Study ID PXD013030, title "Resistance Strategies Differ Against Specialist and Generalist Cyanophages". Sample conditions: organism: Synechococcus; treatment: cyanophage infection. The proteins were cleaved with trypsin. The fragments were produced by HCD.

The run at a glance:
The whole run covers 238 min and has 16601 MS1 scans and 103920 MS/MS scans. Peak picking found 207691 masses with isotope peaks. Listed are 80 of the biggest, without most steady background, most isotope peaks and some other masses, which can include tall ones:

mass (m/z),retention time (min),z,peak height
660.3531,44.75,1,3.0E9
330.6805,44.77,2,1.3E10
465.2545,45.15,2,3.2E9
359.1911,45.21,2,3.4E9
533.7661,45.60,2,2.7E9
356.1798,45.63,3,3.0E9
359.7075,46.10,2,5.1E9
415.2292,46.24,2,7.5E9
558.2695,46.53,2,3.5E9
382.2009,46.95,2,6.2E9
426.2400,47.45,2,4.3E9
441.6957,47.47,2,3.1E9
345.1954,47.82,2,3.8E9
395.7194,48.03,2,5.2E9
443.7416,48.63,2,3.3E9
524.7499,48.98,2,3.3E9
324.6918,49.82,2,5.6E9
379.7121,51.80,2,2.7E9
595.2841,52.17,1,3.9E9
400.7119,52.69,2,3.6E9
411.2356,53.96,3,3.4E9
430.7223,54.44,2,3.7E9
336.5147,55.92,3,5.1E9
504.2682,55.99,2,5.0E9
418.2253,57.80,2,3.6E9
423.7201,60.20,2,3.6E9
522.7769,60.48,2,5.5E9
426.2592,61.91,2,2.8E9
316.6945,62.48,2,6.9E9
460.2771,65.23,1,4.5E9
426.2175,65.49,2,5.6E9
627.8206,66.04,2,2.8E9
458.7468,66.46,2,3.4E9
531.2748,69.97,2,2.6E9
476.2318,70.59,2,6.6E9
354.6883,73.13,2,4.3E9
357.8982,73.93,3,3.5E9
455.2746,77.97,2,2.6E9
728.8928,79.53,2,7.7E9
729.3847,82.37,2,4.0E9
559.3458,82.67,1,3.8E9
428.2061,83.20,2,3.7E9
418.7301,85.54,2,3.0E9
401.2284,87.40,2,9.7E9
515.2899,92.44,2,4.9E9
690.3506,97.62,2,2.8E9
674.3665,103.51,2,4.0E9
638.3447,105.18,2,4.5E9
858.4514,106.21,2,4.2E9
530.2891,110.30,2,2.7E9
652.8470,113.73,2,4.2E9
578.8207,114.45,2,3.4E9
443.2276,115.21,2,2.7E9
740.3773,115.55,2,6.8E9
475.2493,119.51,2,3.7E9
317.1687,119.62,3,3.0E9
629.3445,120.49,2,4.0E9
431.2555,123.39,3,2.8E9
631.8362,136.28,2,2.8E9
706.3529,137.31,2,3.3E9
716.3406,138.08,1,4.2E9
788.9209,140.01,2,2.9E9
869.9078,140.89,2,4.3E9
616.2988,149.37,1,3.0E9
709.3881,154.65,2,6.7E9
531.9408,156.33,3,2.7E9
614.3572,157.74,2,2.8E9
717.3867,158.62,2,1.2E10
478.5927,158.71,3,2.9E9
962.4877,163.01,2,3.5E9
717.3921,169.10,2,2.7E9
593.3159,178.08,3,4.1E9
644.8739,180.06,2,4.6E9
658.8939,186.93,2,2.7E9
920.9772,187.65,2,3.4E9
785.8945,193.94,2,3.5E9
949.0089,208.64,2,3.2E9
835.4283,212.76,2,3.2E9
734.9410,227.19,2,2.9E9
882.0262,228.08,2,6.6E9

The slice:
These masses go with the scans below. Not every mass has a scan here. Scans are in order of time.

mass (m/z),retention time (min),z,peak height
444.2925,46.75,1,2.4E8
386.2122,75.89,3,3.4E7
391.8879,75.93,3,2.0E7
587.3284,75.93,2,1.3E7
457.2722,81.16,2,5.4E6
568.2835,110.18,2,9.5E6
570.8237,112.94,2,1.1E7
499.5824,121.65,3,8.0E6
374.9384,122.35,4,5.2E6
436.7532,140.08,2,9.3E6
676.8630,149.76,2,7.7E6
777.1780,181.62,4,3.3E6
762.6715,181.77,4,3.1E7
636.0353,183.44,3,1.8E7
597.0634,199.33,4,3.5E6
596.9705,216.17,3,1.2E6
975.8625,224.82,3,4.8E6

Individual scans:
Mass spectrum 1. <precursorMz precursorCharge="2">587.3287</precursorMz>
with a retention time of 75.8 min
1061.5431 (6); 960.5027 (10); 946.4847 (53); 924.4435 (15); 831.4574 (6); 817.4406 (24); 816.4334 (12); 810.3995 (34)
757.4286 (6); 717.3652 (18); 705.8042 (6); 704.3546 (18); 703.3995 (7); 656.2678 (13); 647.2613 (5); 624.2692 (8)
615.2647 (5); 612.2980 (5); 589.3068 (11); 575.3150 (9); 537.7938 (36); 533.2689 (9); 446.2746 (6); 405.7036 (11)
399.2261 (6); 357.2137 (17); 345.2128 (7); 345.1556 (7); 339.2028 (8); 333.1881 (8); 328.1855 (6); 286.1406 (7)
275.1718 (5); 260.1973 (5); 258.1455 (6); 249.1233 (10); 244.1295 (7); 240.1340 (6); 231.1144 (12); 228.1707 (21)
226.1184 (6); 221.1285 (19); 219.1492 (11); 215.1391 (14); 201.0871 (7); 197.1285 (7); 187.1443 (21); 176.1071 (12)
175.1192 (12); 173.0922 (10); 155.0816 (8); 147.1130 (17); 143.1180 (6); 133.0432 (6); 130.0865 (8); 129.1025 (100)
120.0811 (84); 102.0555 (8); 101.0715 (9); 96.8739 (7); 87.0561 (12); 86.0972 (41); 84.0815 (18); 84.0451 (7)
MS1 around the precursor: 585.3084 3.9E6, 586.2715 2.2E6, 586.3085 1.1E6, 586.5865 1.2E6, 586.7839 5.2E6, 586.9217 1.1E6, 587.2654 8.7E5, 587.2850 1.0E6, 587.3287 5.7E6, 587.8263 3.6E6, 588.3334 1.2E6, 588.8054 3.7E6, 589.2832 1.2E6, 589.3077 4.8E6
Peak identities: 175.1192 y1 +R, 333.1881 y3 +GT, 446.2746 y4 +I, 575.3150 y5 +E, 704.3546 y6 +E, 817.4406 y7 +L, 946.4847 y8 +E, 537.7938 y9^2+ +K, 228.1707 b2 +VK, 357.2137 b3 +E, 339.2028 b3-H2O, 84.0451 imm(E-H2O), 84.0815 imm(K-NH3), 86.0972 imm(L/I), 102.0555 imm(E)
Call: VKELEEIGTR
How sure: almost certain
Apparently also in the isolation window: ITEQGEVLASK/2 at m/z 587.82, with 147.1130 y1, 215.1391 b2, 703.3995 y7, 831.4574 y8, 960.5027 y9, 1061.5431 y10

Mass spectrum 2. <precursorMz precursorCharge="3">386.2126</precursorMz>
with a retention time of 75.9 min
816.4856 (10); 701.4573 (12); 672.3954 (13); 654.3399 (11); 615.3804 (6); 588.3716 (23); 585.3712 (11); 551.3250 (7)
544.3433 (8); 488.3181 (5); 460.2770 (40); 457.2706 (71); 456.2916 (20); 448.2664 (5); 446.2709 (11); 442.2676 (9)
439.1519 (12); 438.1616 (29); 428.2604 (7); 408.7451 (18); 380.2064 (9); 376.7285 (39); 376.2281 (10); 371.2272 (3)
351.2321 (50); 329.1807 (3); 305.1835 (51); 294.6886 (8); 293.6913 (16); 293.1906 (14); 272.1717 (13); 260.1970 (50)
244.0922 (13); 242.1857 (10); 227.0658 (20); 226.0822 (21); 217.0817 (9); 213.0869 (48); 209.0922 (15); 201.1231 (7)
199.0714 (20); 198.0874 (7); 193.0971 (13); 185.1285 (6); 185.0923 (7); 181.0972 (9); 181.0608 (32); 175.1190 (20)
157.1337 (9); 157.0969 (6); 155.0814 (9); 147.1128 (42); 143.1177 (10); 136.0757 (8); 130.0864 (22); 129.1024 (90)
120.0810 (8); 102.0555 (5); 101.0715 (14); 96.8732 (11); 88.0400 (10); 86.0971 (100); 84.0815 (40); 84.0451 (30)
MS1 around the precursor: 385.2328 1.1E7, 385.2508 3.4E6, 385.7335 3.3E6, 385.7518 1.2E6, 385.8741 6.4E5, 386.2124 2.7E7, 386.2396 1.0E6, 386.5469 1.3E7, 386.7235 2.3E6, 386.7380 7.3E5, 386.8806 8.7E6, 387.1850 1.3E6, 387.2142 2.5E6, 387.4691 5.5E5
Peak identities: none
Call: unknown

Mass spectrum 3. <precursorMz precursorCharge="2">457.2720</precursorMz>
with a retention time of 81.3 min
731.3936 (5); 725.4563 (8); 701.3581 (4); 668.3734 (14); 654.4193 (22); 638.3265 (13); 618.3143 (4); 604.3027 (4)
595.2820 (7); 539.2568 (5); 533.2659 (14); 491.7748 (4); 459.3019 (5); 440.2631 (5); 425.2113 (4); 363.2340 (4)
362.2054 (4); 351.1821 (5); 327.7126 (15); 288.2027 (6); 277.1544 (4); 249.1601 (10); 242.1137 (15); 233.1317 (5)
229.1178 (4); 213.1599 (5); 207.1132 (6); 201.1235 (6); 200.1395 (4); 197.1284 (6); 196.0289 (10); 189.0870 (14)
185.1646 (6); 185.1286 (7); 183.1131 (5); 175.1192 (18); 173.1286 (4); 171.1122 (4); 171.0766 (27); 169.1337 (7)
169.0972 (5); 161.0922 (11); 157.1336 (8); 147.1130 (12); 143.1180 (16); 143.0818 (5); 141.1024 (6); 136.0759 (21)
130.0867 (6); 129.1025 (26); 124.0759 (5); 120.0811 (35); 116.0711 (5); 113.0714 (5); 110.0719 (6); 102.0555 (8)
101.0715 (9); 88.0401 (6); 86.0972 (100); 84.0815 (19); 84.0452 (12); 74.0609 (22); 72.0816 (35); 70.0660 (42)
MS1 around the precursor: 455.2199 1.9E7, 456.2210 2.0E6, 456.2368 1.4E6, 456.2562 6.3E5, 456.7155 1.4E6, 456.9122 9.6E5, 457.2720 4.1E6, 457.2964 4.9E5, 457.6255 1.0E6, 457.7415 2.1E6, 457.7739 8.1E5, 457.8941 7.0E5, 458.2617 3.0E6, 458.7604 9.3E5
Peak identities: 147.1130 y1 +K, 654.4193 y6, 327.7126 y6^2+, 725.4563 y7 +A, 363.2340 y7^2+, 189.0870 b2 +TS, 129.1025 y1-H2O, 130.0867 y1-NH3, 171.0766 b2-H2O, 242.1137 b3-H2O, 74.0609 a1, 161.0922 a2, 141.1024 int(AP-CO), 169.0972 int(AP), 169.1337 int(PV-CO), 197.1284 int(PV), 70.0660 imm(P), 72.0816 imm(V), 84.0815 imm(K-NH3), 86.0972 imm(L/I)
Call: TSAPVPTIK
How sure: highly likely

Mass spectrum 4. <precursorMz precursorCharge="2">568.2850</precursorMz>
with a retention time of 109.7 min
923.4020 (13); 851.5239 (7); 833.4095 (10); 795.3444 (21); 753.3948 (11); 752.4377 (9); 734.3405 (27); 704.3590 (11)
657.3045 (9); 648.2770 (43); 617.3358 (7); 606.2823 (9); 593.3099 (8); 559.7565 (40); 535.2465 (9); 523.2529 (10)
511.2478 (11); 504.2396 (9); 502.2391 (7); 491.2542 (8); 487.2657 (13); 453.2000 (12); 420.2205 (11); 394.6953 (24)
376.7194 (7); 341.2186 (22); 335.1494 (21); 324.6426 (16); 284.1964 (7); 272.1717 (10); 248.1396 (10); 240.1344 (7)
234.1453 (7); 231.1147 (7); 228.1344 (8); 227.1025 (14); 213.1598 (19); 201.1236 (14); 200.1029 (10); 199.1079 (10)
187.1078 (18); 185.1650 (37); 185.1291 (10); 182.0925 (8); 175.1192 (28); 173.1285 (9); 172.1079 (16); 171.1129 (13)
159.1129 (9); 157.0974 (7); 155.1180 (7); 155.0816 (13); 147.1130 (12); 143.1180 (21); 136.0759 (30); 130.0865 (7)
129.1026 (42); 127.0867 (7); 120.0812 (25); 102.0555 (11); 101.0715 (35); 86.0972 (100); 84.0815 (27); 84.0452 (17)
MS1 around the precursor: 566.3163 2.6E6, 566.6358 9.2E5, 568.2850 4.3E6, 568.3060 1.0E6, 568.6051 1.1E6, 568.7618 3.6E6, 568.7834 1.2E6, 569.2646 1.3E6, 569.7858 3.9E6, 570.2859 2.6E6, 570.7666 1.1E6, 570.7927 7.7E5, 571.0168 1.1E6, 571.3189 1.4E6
Peak identities: 175.1192 y1 +R, 335.1494 y2 +C[Carbamidomethyl], 648.2770 y5 +PTD, 324.6426 y5^2+, 795.3444 y6 +F, 923.4020 y7 +Q, 213.1598 b2 +LV, 341.2186 b3 +Q, 453.2000 y7-H2O^2+, 185.1650 a2, 84.0452 imm(Q-NH3), 86.0972 imm(L/I), 101.0715 imm(Q), 120.0812 imm(F)
Call: LVQFPTDC[Carbamidomethyl]R
How sure: highly likely

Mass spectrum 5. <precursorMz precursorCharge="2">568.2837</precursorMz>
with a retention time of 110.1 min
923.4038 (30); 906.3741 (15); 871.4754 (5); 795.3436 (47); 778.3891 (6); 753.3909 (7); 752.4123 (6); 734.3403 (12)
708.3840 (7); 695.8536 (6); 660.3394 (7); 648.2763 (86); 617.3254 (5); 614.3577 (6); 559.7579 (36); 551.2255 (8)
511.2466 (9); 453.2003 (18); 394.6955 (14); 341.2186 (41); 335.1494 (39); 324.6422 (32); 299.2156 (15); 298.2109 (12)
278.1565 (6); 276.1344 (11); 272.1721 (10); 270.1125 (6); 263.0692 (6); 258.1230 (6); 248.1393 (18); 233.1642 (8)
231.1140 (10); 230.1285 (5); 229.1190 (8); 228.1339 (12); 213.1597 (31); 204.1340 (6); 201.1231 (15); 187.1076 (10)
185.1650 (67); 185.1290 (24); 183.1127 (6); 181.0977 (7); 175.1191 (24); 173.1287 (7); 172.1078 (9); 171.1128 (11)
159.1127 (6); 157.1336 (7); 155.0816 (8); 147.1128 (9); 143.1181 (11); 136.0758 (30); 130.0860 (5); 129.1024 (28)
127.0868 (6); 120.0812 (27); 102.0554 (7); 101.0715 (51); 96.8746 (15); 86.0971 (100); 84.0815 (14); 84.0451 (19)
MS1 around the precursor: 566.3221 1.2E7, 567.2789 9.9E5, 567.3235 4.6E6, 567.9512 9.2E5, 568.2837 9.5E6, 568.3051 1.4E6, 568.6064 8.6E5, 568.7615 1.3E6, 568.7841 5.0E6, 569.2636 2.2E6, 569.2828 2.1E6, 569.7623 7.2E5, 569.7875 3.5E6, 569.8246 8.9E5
The same precursor as scan 4 and at about the same time. The peaks in common include that scan's b2, b3, y1, y2, y5, y5^2+, y6 and y7.
Peak identities: 175.1191 y1 +R, 335.1494 y2 +C[Carbamidomethyl], 551.2255 y4 +TD, 648.2763 y5 +P, 324.6422 y5^2+, 795.3436 y6 +F, 923.4038 y7 +Q, 213.1597 b2 +LV, 341.2186 b3 +Q, 906.3741 y7-NH3, 453.2003 y7-H2O^2+, 185.1650 a2, 228.1339 int(VQ), 248.1393 int(QF-CO), 276.1344 int(QF), 84.0451 imm(Q-NH3), 86.0971 imm(L/I), 101.0715 imm(Q), 120.0812 imm(F)
Call: LVQFPTDC[Carbamidomethyl]R
How sure: almost certain

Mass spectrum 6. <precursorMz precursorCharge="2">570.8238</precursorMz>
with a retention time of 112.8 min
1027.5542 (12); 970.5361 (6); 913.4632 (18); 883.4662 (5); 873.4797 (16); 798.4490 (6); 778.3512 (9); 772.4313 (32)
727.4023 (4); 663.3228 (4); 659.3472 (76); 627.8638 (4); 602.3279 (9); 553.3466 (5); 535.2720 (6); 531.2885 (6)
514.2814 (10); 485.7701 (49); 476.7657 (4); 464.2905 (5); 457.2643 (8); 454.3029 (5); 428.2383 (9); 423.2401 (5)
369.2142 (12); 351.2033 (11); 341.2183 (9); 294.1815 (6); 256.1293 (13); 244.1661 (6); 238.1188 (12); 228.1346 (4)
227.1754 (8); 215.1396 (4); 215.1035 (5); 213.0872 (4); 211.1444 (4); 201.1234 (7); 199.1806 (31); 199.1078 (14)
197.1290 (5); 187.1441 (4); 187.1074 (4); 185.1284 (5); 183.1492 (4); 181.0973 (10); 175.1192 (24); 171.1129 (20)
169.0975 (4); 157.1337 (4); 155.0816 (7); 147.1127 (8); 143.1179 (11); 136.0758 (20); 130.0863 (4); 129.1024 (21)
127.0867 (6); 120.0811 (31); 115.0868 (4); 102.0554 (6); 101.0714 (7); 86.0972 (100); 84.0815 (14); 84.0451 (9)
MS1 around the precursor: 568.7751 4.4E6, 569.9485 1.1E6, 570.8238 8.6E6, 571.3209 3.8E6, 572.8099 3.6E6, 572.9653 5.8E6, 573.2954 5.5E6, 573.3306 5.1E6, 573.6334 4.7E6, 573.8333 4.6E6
Peak identities: 175.1192 y1 +R, 531.2885 y4 +ENI, 602.3279 y5 +A, 659.3472 y6 +G, 772.4313 y7 +L, 873.4797 y8 +T, 970.5361 y9 +P, 485.7701 y9^2+, 1027.5542 y10 +G, 514.2814 y10^2+, 171.1129 b2 +IG, 369.2142 b4 +PT, 428.2383 y8-H2O^2+, 476.7657 y9-H2O^2+, 351.2033 b4-H2O, 464.2905 b5-H2O, 143.1179 a2, 341.2183 a4, 127.0867 int(GP-CO), 155.0816 int(GP), 181.0973 int(PT-H2O), 187.1441 int(TL-CO), 197.1290 int(TL-H2O), 199.1078 int(PT), 215.1396 int(TL), 228.1346 int(NI), 238.1188 int(GPT-H2O), 256.1293 int(GPT), 84.0451 imm(E-H2O), 86.0972 imm(L/I), 102.0554 imm(E)
Call: IGPTLGAENIR
How sure: almost certain

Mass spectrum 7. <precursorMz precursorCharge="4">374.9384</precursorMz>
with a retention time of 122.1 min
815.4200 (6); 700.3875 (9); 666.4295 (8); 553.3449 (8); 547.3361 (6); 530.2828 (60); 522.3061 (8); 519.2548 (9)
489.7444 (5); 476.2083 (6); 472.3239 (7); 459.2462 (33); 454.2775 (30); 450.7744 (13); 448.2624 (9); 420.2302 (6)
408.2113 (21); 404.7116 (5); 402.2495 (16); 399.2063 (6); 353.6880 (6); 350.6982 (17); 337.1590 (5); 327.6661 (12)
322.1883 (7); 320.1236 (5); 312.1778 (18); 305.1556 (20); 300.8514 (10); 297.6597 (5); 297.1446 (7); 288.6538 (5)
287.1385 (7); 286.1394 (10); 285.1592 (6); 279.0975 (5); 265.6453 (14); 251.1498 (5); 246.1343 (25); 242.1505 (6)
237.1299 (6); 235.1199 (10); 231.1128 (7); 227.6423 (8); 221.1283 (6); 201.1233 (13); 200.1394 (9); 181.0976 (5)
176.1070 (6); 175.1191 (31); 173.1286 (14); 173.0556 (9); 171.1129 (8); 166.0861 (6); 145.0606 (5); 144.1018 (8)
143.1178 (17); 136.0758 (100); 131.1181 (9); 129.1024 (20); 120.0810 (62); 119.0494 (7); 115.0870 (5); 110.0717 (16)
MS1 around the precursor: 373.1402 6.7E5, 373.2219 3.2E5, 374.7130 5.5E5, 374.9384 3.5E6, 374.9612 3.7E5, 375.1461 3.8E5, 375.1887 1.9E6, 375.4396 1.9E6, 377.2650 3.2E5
Peak identities: 175.1191 y1 +R, 312.1778 y2 +H, 459.2462 y3 +F, 530.2828 y4 +A, 265.6453 y4^2+, 322.1883 y5^2+ +L, 700.3875 y6 +G, 350.6982 y6^2+, 815.4200 y7 +D, 408.2113 y7^2+, 489.7444 y8^2+ +Y, 200.1394 b2 +AK, 519.2548 b5 +DGF, 399.2063 y7-H2O^2+, 143.1178 int(GL-CO), 145.0606 int(DG-CO), 171.1129 int(GL), 173.0556 int(DG), 242.1505 int(GLA), 279.0975 int(YD), 286.1394 int(DGL), 320.1236 int(DGF), 110.0717 imm(H), 120.0810 imm(F), 136.0758 imm(Y)
Call: AKDGFYDGLAFHR
How sure: almost certain

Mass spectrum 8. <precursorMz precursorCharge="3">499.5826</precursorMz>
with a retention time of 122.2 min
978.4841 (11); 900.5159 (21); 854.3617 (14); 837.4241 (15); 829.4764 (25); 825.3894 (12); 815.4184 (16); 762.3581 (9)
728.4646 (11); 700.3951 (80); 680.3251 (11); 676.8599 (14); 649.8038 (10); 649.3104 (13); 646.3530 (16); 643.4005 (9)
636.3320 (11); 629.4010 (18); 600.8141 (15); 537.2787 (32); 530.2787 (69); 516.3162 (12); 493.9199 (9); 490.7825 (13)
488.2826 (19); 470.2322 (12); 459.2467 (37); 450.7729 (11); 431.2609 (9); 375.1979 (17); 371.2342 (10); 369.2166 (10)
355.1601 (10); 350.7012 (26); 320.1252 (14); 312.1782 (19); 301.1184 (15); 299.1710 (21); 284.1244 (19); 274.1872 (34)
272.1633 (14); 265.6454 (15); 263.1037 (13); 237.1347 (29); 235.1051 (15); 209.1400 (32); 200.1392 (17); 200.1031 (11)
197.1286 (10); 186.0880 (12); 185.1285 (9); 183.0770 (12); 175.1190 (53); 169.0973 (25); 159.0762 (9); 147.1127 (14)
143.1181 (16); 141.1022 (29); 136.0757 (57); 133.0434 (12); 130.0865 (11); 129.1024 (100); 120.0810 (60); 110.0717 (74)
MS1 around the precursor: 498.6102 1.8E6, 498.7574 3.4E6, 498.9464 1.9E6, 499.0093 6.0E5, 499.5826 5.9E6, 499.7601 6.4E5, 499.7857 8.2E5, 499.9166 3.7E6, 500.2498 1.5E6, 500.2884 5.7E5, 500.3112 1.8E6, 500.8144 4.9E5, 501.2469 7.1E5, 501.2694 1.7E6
The same neutral mass as scan 7, at another charge and at about the same time. The peaks in common include scan 7's y1, y2, y3, y4, y4^2+, y6, y6^2+ and y7.
Peak identities: 175.1190 y1 +R, 312.1782 y2 +H, 459.2467 y3 +F, 530.2787 y4 +A, 265.6454 y4^2+, 700.3951 y6 +GL, 350.7012 y6^2+, 815.4184 y7 +D, 978.4841 y8 +Y, 649.3104 y11^2+ +DGF, 200.1392 b2 +AK, 854.3617 b8, 355.1601 b4-NH3, 185.1285 int(LA), 320.1252 int(DGF), 110.0717 imm(H), 120.0810 imm(F), 136.0757 imm(Y)
Call: AKDGFYDGLAFHR
How sure: almost certain

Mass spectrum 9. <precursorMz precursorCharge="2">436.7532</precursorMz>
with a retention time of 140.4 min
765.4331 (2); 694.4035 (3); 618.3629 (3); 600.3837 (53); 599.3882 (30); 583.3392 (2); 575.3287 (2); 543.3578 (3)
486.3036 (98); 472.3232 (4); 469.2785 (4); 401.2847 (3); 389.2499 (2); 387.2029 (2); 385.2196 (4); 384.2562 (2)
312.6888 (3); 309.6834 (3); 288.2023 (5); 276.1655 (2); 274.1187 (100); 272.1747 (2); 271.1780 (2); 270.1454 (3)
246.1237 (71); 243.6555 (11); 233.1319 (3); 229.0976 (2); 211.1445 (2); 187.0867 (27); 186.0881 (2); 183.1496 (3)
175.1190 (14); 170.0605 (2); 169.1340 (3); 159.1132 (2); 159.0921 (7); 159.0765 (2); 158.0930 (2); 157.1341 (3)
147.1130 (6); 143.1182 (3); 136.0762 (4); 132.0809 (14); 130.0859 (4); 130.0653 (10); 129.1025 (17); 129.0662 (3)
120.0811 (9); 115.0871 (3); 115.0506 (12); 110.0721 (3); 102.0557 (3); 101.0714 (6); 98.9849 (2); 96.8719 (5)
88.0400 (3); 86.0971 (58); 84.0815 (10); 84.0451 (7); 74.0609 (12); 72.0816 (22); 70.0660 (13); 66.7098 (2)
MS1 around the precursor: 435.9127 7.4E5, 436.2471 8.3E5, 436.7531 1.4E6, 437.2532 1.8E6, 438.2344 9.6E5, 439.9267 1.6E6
Peak identities: 175.1190 y1 +R, 276.1655 y2 +T, 389.2499 y3 +L, 486.3036 y4 +P, 243.6555 y4^2+, 599.3882 y5 +I, 274.1187 b2 +SW, 387.2029 b3 +I, 158.0930 y1-NH3, 469.2785 y4-NH3, 246.1237 a2, 183.1496 int(IP-CO), 211.1445 int(IP), 70.0660 imm(P), 74.0609 imm(T), 86.0971 imm(L/I), 159.0921 imm(W)
Call: SWIPLTR
How sure: highly likely

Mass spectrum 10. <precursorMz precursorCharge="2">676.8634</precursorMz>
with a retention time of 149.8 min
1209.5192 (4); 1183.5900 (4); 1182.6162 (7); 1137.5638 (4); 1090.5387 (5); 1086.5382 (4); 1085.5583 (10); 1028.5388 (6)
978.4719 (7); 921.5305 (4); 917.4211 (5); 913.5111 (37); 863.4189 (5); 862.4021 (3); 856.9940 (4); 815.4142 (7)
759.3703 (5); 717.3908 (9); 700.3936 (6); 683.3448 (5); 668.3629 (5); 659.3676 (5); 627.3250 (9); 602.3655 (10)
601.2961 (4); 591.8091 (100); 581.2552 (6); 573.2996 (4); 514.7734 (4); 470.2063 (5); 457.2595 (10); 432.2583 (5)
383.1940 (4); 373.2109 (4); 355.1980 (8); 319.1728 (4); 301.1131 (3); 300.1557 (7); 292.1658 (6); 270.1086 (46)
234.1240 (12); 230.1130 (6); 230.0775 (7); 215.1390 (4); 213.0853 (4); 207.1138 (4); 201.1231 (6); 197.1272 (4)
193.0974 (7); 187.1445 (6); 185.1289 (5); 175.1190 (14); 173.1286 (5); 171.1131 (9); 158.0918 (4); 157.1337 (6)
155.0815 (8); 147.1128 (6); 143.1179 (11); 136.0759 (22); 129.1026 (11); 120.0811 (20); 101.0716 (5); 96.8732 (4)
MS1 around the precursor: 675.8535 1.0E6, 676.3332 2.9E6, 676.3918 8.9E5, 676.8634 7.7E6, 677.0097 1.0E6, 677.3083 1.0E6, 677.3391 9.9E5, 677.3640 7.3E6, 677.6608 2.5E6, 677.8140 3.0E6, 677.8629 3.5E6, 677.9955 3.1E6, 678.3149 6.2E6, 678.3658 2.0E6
Peak identities: 175.1190 y1 +R, 319.1728 y3 +GS, 432.2583 y4 +L, 602.3655 y6 +AV, 717.3908 y7 +D, 913.5111 y9 +PV, 457.2595 y9^2+, 1028.5388 y10 +D, 514.7734 y10^2+, 1085.5583 y11 +G, 1182.6162 y12 +P, 591.8091 y12^2+, 627.3250 y13^2+ +A, 171.1131 b2 +VA, 158.0918 y1-NH3, 143.1179 a2, 155.0815 int(PG), 197.1272 int(PV), 213.0853 int(DP), 270.1086 int(PGD), 383.1940 int(PVDA), 581.2552 int(PGDPVD)
Call: VAPGDPVDAVLGSR
How sure: almost certain

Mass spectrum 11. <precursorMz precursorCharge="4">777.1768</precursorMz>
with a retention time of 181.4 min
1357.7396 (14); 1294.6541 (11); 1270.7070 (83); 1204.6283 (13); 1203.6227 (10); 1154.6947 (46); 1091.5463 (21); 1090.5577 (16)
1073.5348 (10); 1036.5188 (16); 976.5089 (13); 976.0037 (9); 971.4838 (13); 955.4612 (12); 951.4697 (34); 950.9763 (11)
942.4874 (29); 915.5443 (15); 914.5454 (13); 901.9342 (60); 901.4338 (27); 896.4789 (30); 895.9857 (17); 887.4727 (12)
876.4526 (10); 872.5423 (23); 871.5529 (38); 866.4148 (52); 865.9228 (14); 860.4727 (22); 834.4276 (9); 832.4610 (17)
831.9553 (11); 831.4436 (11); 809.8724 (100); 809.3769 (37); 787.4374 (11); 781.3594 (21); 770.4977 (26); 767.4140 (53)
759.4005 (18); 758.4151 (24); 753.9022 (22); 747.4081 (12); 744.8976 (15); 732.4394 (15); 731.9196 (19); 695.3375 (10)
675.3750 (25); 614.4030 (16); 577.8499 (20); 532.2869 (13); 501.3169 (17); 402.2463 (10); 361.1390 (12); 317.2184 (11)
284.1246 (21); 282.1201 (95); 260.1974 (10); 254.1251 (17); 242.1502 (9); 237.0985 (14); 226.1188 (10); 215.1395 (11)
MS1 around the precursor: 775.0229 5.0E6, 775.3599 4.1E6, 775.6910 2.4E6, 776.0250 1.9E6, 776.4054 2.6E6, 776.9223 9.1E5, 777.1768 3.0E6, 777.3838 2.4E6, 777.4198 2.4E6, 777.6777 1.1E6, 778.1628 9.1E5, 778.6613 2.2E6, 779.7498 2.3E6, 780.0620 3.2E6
Peak identities: 402.2463 y3 +VQR, 501.3169 y4 +V, 614.4030 y5 +L, 770.4977 y7 +GV, 871.5529 y8 +T, 1154.6947 y11 +PSV, 577.8499 y11^2+, 860.4727 y25^3+, 832.4610 b16^2+, 896.4789 b18^2+ +GA, 976.5089 b19^2+ +C[Carbamidomethyl], 831.4436 b25^3+, 226.1188 b2-H2O, 759.4005 b15-NH3^2+, 887.4727 b18-H2O^2+, 1294.6541 b26-NH3^2+
Call: DKPVSLK[Carboxymethyl]PAVDAALAEGAC[Carbamidomethyl]PSVTGVLVVQR
How sure: less likely
Competing matches: DK[Carboxymethyl]PVSLKPAVDAALAEGAC[Carbamidomethyl]PSVTGVLVVQR - less likely

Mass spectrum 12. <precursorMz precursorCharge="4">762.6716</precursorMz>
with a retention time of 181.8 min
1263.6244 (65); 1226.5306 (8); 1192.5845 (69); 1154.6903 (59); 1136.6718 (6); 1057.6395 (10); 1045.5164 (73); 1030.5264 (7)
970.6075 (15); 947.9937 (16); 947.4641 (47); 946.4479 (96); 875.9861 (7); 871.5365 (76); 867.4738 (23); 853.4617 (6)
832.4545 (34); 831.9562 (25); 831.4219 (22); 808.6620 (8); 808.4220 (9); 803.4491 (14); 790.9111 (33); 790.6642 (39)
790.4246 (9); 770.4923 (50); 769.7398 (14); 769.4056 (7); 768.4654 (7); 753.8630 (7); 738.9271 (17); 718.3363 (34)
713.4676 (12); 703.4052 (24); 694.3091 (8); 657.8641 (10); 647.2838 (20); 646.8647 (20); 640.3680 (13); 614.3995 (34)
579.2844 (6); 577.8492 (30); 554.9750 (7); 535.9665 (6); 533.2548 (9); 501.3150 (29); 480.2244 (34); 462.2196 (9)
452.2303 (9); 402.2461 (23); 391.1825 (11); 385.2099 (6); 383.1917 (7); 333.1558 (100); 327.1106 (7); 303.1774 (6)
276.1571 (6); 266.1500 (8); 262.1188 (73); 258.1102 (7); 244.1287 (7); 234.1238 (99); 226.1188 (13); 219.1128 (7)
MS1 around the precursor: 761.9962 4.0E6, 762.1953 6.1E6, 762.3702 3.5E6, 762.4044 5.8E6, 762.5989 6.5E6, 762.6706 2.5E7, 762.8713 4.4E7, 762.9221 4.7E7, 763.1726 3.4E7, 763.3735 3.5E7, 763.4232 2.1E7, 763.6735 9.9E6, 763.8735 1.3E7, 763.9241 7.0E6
Peak identities: 303.1774 y2 +QR, 402.2461 y3 +V, 501.3150 y4 +V, 614.3995 y5 +L, 713.4676 y6 +V, 770.4923 y7 +G, 871.5365 y8 +T, 970.6075 y9 +V, 1057.6395 y10 +S, 1154.6903 y11 +P, 577.8492 y11^2+, 657.8641 y12^2+ +C[Carbamidomethyl], 244.1287 b2 +DK, 640.3680 b6, 768.4654 b7 +K, 646.8647 b13^2+, 703.4052 b14^2+ +L, 738.9271 b15^2+ +A, 803.4491 b16^2+ +E, 535.9665 b16^3+, 831.9562 b17^2+ +G, 554.9750 b17^3+, 867.4738 b18^2+ +A, 1136.6718 y11-H2O, 226.1188 b2-H2O, 1030.5264 b21-H2O^2+, 258.1102 int(DAA), 383.1917 int(PAVD), 385.2099 int(ALAE), 832.4545 b17^2+ isotope
Call: DKPVSLKPAVDAALAEGAC[Carbamidomethyl]PSVTGVLVVQR
How sure: almost certain

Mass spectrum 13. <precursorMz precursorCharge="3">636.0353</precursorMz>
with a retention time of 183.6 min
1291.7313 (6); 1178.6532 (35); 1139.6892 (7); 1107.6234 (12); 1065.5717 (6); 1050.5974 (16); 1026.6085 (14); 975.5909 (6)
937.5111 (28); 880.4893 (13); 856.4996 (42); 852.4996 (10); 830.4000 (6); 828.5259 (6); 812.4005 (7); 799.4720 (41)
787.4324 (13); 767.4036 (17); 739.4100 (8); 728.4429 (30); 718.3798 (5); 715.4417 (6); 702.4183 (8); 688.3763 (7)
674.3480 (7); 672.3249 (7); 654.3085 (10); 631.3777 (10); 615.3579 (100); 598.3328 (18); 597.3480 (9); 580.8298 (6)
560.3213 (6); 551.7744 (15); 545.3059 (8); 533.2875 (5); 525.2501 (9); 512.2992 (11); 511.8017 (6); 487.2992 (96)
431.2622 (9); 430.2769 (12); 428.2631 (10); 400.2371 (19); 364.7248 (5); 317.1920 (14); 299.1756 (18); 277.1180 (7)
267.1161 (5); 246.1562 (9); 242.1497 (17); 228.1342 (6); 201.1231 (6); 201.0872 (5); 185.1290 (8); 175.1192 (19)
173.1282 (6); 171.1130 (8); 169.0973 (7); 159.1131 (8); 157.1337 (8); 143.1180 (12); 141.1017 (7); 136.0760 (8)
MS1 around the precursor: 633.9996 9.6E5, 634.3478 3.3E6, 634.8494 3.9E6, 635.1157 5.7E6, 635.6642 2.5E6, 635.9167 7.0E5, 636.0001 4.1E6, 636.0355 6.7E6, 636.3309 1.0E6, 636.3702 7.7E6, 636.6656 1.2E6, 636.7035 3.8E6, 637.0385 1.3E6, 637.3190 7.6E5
Peak identities: 175.1192 y1 +R, 246.1562 y2 +A, 317.1920 y3 +A, 430.2769 y4 +L, 487.2992 y5 +G, 615.3579 y6 +Q, 728.4429 y7 +I, 364.7248 y7^2+, 799.4720 y8 +A, 856.4996 y9 +G, 1026.6085 y11 +GI, 1139.6892 y12 +I, 767.4036 b8, 880.4893 b9 +I, 937.5111 b10 +G, 1050.5974 b11 +I, 1107.6234 b12 +G, 1178.6532 b13 +A, 1291.7313 b14 +I, 598.3328 y6-NH3, 545.3059 b12-H2O^2+, 580.8298 b13-H2O^2+, 739.4100 a8, 852.4996 a9, 143.1180 int(LG-CO), 157.1337 int(AI-CO), 171.1130 int(LG), 173.1282 int(SL-CO), 185.1290 int(AI), 201.1231 int(SL), 228.1342 int(GIG), 242.1497 int(IQ)
Call: GTTSLGHIIGIGAIQGLAAR
How sure: almost certain

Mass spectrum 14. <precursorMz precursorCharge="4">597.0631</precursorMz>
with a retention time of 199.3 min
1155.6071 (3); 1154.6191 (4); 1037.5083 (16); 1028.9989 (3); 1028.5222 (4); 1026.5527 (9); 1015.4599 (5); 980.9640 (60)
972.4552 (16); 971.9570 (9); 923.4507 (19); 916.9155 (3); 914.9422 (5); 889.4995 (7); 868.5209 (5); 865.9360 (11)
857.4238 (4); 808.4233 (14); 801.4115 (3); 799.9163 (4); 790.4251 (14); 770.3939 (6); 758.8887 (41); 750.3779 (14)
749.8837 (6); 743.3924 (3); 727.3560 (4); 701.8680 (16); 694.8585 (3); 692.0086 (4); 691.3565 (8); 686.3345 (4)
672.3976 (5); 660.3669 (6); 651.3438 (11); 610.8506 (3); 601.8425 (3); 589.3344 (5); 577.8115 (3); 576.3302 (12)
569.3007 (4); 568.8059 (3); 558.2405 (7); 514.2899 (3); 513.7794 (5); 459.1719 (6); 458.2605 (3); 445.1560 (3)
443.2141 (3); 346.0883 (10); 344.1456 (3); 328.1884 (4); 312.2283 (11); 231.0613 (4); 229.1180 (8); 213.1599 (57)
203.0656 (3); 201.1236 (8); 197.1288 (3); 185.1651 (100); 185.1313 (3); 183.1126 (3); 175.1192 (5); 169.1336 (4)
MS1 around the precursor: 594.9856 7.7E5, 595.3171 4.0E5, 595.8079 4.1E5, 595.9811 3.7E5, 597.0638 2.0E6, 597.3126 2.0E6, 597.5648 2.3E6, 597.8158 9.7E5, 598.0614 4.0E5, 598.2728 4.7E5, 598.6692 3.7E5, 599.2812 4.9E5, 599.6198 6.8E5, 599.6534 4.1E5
Peak identities: 576.3302 y4, 691.3565 y5 +D, 790.4251 y6 +V, 889.4995 y7 +V, 1026.5527 y8 +H, 513.7794 y8^2+, 1154.6191 y9 +Q, 577.8115 y9^2+, 651.3438 y10^2+ +F, 701.8680 y11^2+ +T, 758.8887 y12^2+ +N, 808.4233 y13^2+ +V, 865.9360 y14^2+ +D, 923.4507 y15^2+ +D, 980.9640 y16^2+ +D, 1037.5083 y17^2+ +L, 692.0086 y17^3+, 213.1599 b2 +VI, 312.2283 b3 +V, 770.3939 b7, 568.8059 y9-H2O^2+, 569.3007 y9-NH3^2+, 749.8837 y12-H2O^2+, 750.3779 y12-NH3^2+, 799.9163 y13-NH3^2+, 857.4238 y14-NH3^2+, 914.9422 y15-NH3^2+, 971.9570 y16-H2O^2+, 972.4552 y16-NH3^2+, 1028.9989 y17-NH3^2+, 185.1651 a2, 201.1236 int(LD-CO), 203.0656 int(DD-CO), 229.1180 int(LD), 231.0613 int(DD), 328.1884 int(VLD), 344.1456 int(LDD), 346.0883 int(DDD), 443.2141 int(VLDD), 445.1560 int(DDDV), 459.1719 int(LDDD)
Call: VIVLDDDVNTFQHVVDC[Carbamidomethyl]LRK
How sure: almost certain

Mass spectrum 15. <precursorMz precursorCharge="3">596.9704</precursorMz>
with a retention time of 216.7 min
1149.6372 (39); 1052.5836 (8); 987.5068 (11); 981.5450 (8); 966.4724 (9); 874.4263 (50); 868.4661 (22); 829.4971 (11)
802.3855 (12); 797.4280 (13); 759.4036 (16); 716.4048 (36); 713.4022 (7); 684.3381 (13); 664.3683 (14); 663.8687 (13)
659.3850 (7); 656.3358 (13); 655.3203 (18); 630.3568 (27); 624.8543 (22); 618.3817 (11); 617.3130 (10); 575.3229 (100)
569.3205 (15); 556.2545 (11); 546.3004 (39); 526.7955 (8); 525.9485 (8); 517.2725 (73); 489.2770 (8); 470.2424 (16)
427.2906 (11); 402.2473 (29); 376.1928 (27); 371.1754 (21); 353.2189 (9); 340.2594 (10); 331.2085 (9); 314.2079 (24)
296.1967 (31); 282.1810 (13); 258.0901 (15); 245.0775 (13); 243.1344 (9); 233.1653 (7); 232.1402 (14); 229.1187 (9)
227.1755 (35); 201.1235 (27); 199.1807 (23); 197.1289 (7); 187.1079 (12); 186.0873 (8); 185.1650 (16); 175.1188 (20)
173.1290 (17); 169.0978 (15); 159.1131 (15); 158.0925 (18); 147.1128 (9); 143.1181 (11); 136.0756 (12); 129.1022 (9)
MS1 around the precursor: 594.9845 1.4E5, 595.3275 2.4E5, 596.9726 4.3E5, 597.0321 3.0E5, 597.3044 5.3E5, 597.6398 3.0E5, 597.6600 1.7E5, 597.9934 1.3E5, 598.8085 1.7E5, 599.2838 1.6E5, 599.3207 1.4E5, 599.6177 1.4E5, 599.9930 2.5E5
Peak identities: 175.1188 y1 +R, 232.1402 y2 +G, 331.2085 y3 +V, 402.2473 y4 +A, 517.2725 y5 +D, 630.3568 y6 +I, 759.4036 y7 +E, 874.4263 y8 +D, 987.5068 y9 +I, 186.0873 b2 +NA, 556.2545 b5 +PC[Carbamidomethyl]I, 655.3203 b6 +V, 802.3855 b7 +F, 158.0925 a2, 371.1754 int(PC[Carbamidomethyl]I), 470.2424 int(PC[Carbamidomethyl]IV), 617.3130 int(PC[Carbamidomethyl]IVF)
Call: NAPC[Carbamidomethyl]IVFIDEIDAVGR
How sure: almost certain

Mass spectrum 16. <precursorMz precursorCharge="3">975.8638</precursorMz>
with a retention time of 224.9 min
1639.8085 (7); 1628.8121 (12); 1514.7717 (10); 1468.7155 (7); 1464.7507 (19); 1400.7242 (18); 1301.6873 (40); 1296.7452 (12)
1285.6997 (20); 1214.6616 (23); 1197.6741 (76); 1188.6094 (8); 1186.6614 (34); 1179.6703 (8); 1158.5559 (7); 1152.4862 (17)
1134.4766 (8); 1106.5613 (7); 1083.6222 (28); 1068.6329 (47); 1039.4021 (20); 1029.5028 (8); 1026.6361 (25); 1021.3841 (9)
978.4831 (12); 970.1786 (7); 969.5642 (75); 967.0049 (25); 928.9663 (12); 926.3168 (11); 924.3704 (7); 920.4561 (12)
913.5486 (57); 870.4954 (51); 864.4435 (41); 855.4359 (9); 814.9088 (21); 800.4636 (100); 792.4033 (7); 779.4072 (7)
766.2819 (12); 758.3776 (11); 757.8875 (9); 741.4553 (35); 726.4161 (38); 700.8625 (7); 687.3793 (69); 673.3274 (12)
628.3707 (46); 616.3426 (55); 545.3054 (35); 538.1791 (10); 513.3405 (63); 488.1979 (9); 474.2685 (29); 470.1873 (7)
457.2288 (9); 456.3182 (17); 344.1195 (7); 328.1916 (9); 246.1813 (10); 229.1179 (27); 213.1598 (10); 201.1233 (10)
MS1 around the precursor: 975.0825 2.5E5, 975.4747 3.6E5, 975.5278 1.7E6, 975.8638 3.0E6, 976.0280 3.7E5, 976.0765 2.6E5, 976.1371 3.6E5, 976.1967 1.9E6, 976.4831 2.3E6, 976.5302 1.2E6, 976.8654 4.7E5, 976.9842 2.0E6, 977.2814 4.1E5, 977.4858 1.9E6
Peak identities: 246.1813 y2 +VK, 456.3182 y4 +PI, 513.3405 y5 +G, 628.3707 y6 +D, 741.4553 y7 +L, 870.4954 y8 +E, 969.5642 y9 +V, 1068.6329 y10 +V, 1197.6741 y11 +E, 1296.7452 y12 +V, 213.1598 b2 +VL, 457.2288 b4 +DE, 726.4161 b6 +LR, 1083.6222 b9 +PFL, 1214.6616 b10 +M, 1285.6997 b11 +A, 1400.7242 b12 +D, 700.8625 b12^2+, 1514.7717 b14 +GG, 757.8875 b14^2+, 1628.8121 b15 +N, 814.9088 b15^2+, 864.4435 b16^2+ +V, 928.9663 b17^2+ +E, 1179.6703 y11-H2O, 855.4359 b16-H2O^2+, 920.4561 b17-NH3^2+, 1186.6614 a10, 201.1233 int(LD-CO), 229.1179 int(LD), 344.1195 int(DGGN)
Call: VLDELRPFLMADGGNVEVVELDGPIVK isolated at M+1
How sure: highly likely

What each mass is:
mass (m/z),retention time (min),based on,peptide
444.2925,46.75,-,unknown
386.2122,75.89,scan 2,unknown
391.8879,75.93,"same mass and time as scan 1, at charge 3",VKELEEIGTR
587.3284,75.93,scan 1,VKELEEIGTR
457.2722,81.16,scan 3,TSAPVPTIK
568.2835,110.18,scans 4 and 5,LVQFPTDC[Carbamidomethyl]R
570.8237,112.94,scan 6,IGPTLGAENIR
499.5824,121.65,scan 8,AKDGFYDGLAFHR
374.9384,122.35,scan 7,AKDGFYDGLAFHR
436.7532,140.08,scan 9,SWIPLTR
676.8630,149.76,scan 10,VAPGDPVDAVLGSR
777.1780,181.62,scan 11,DKPVSLK[Carboxymethyl]PAVDAALAEGAC[Carbamidomethyl]PSVTGVLVVQR (only a guess)
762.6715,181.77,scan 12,DKPVSLKPAVDAALAEGAC[Carbamidomethyl]PSVTGVLVVQR
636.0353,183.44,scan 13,GTTSLGHIIGIGAIQGLAAR
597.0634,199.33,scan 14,VIVLDDDVNTFQHVVDC[Carbamidomethyl]LRK
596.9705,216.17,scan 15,NAPC[Carbamidomethyl]IVFIDEIDAVGR
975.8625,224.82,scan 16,VLDELRPFLMADGGNVEVVELDGPIVK isolated at M+1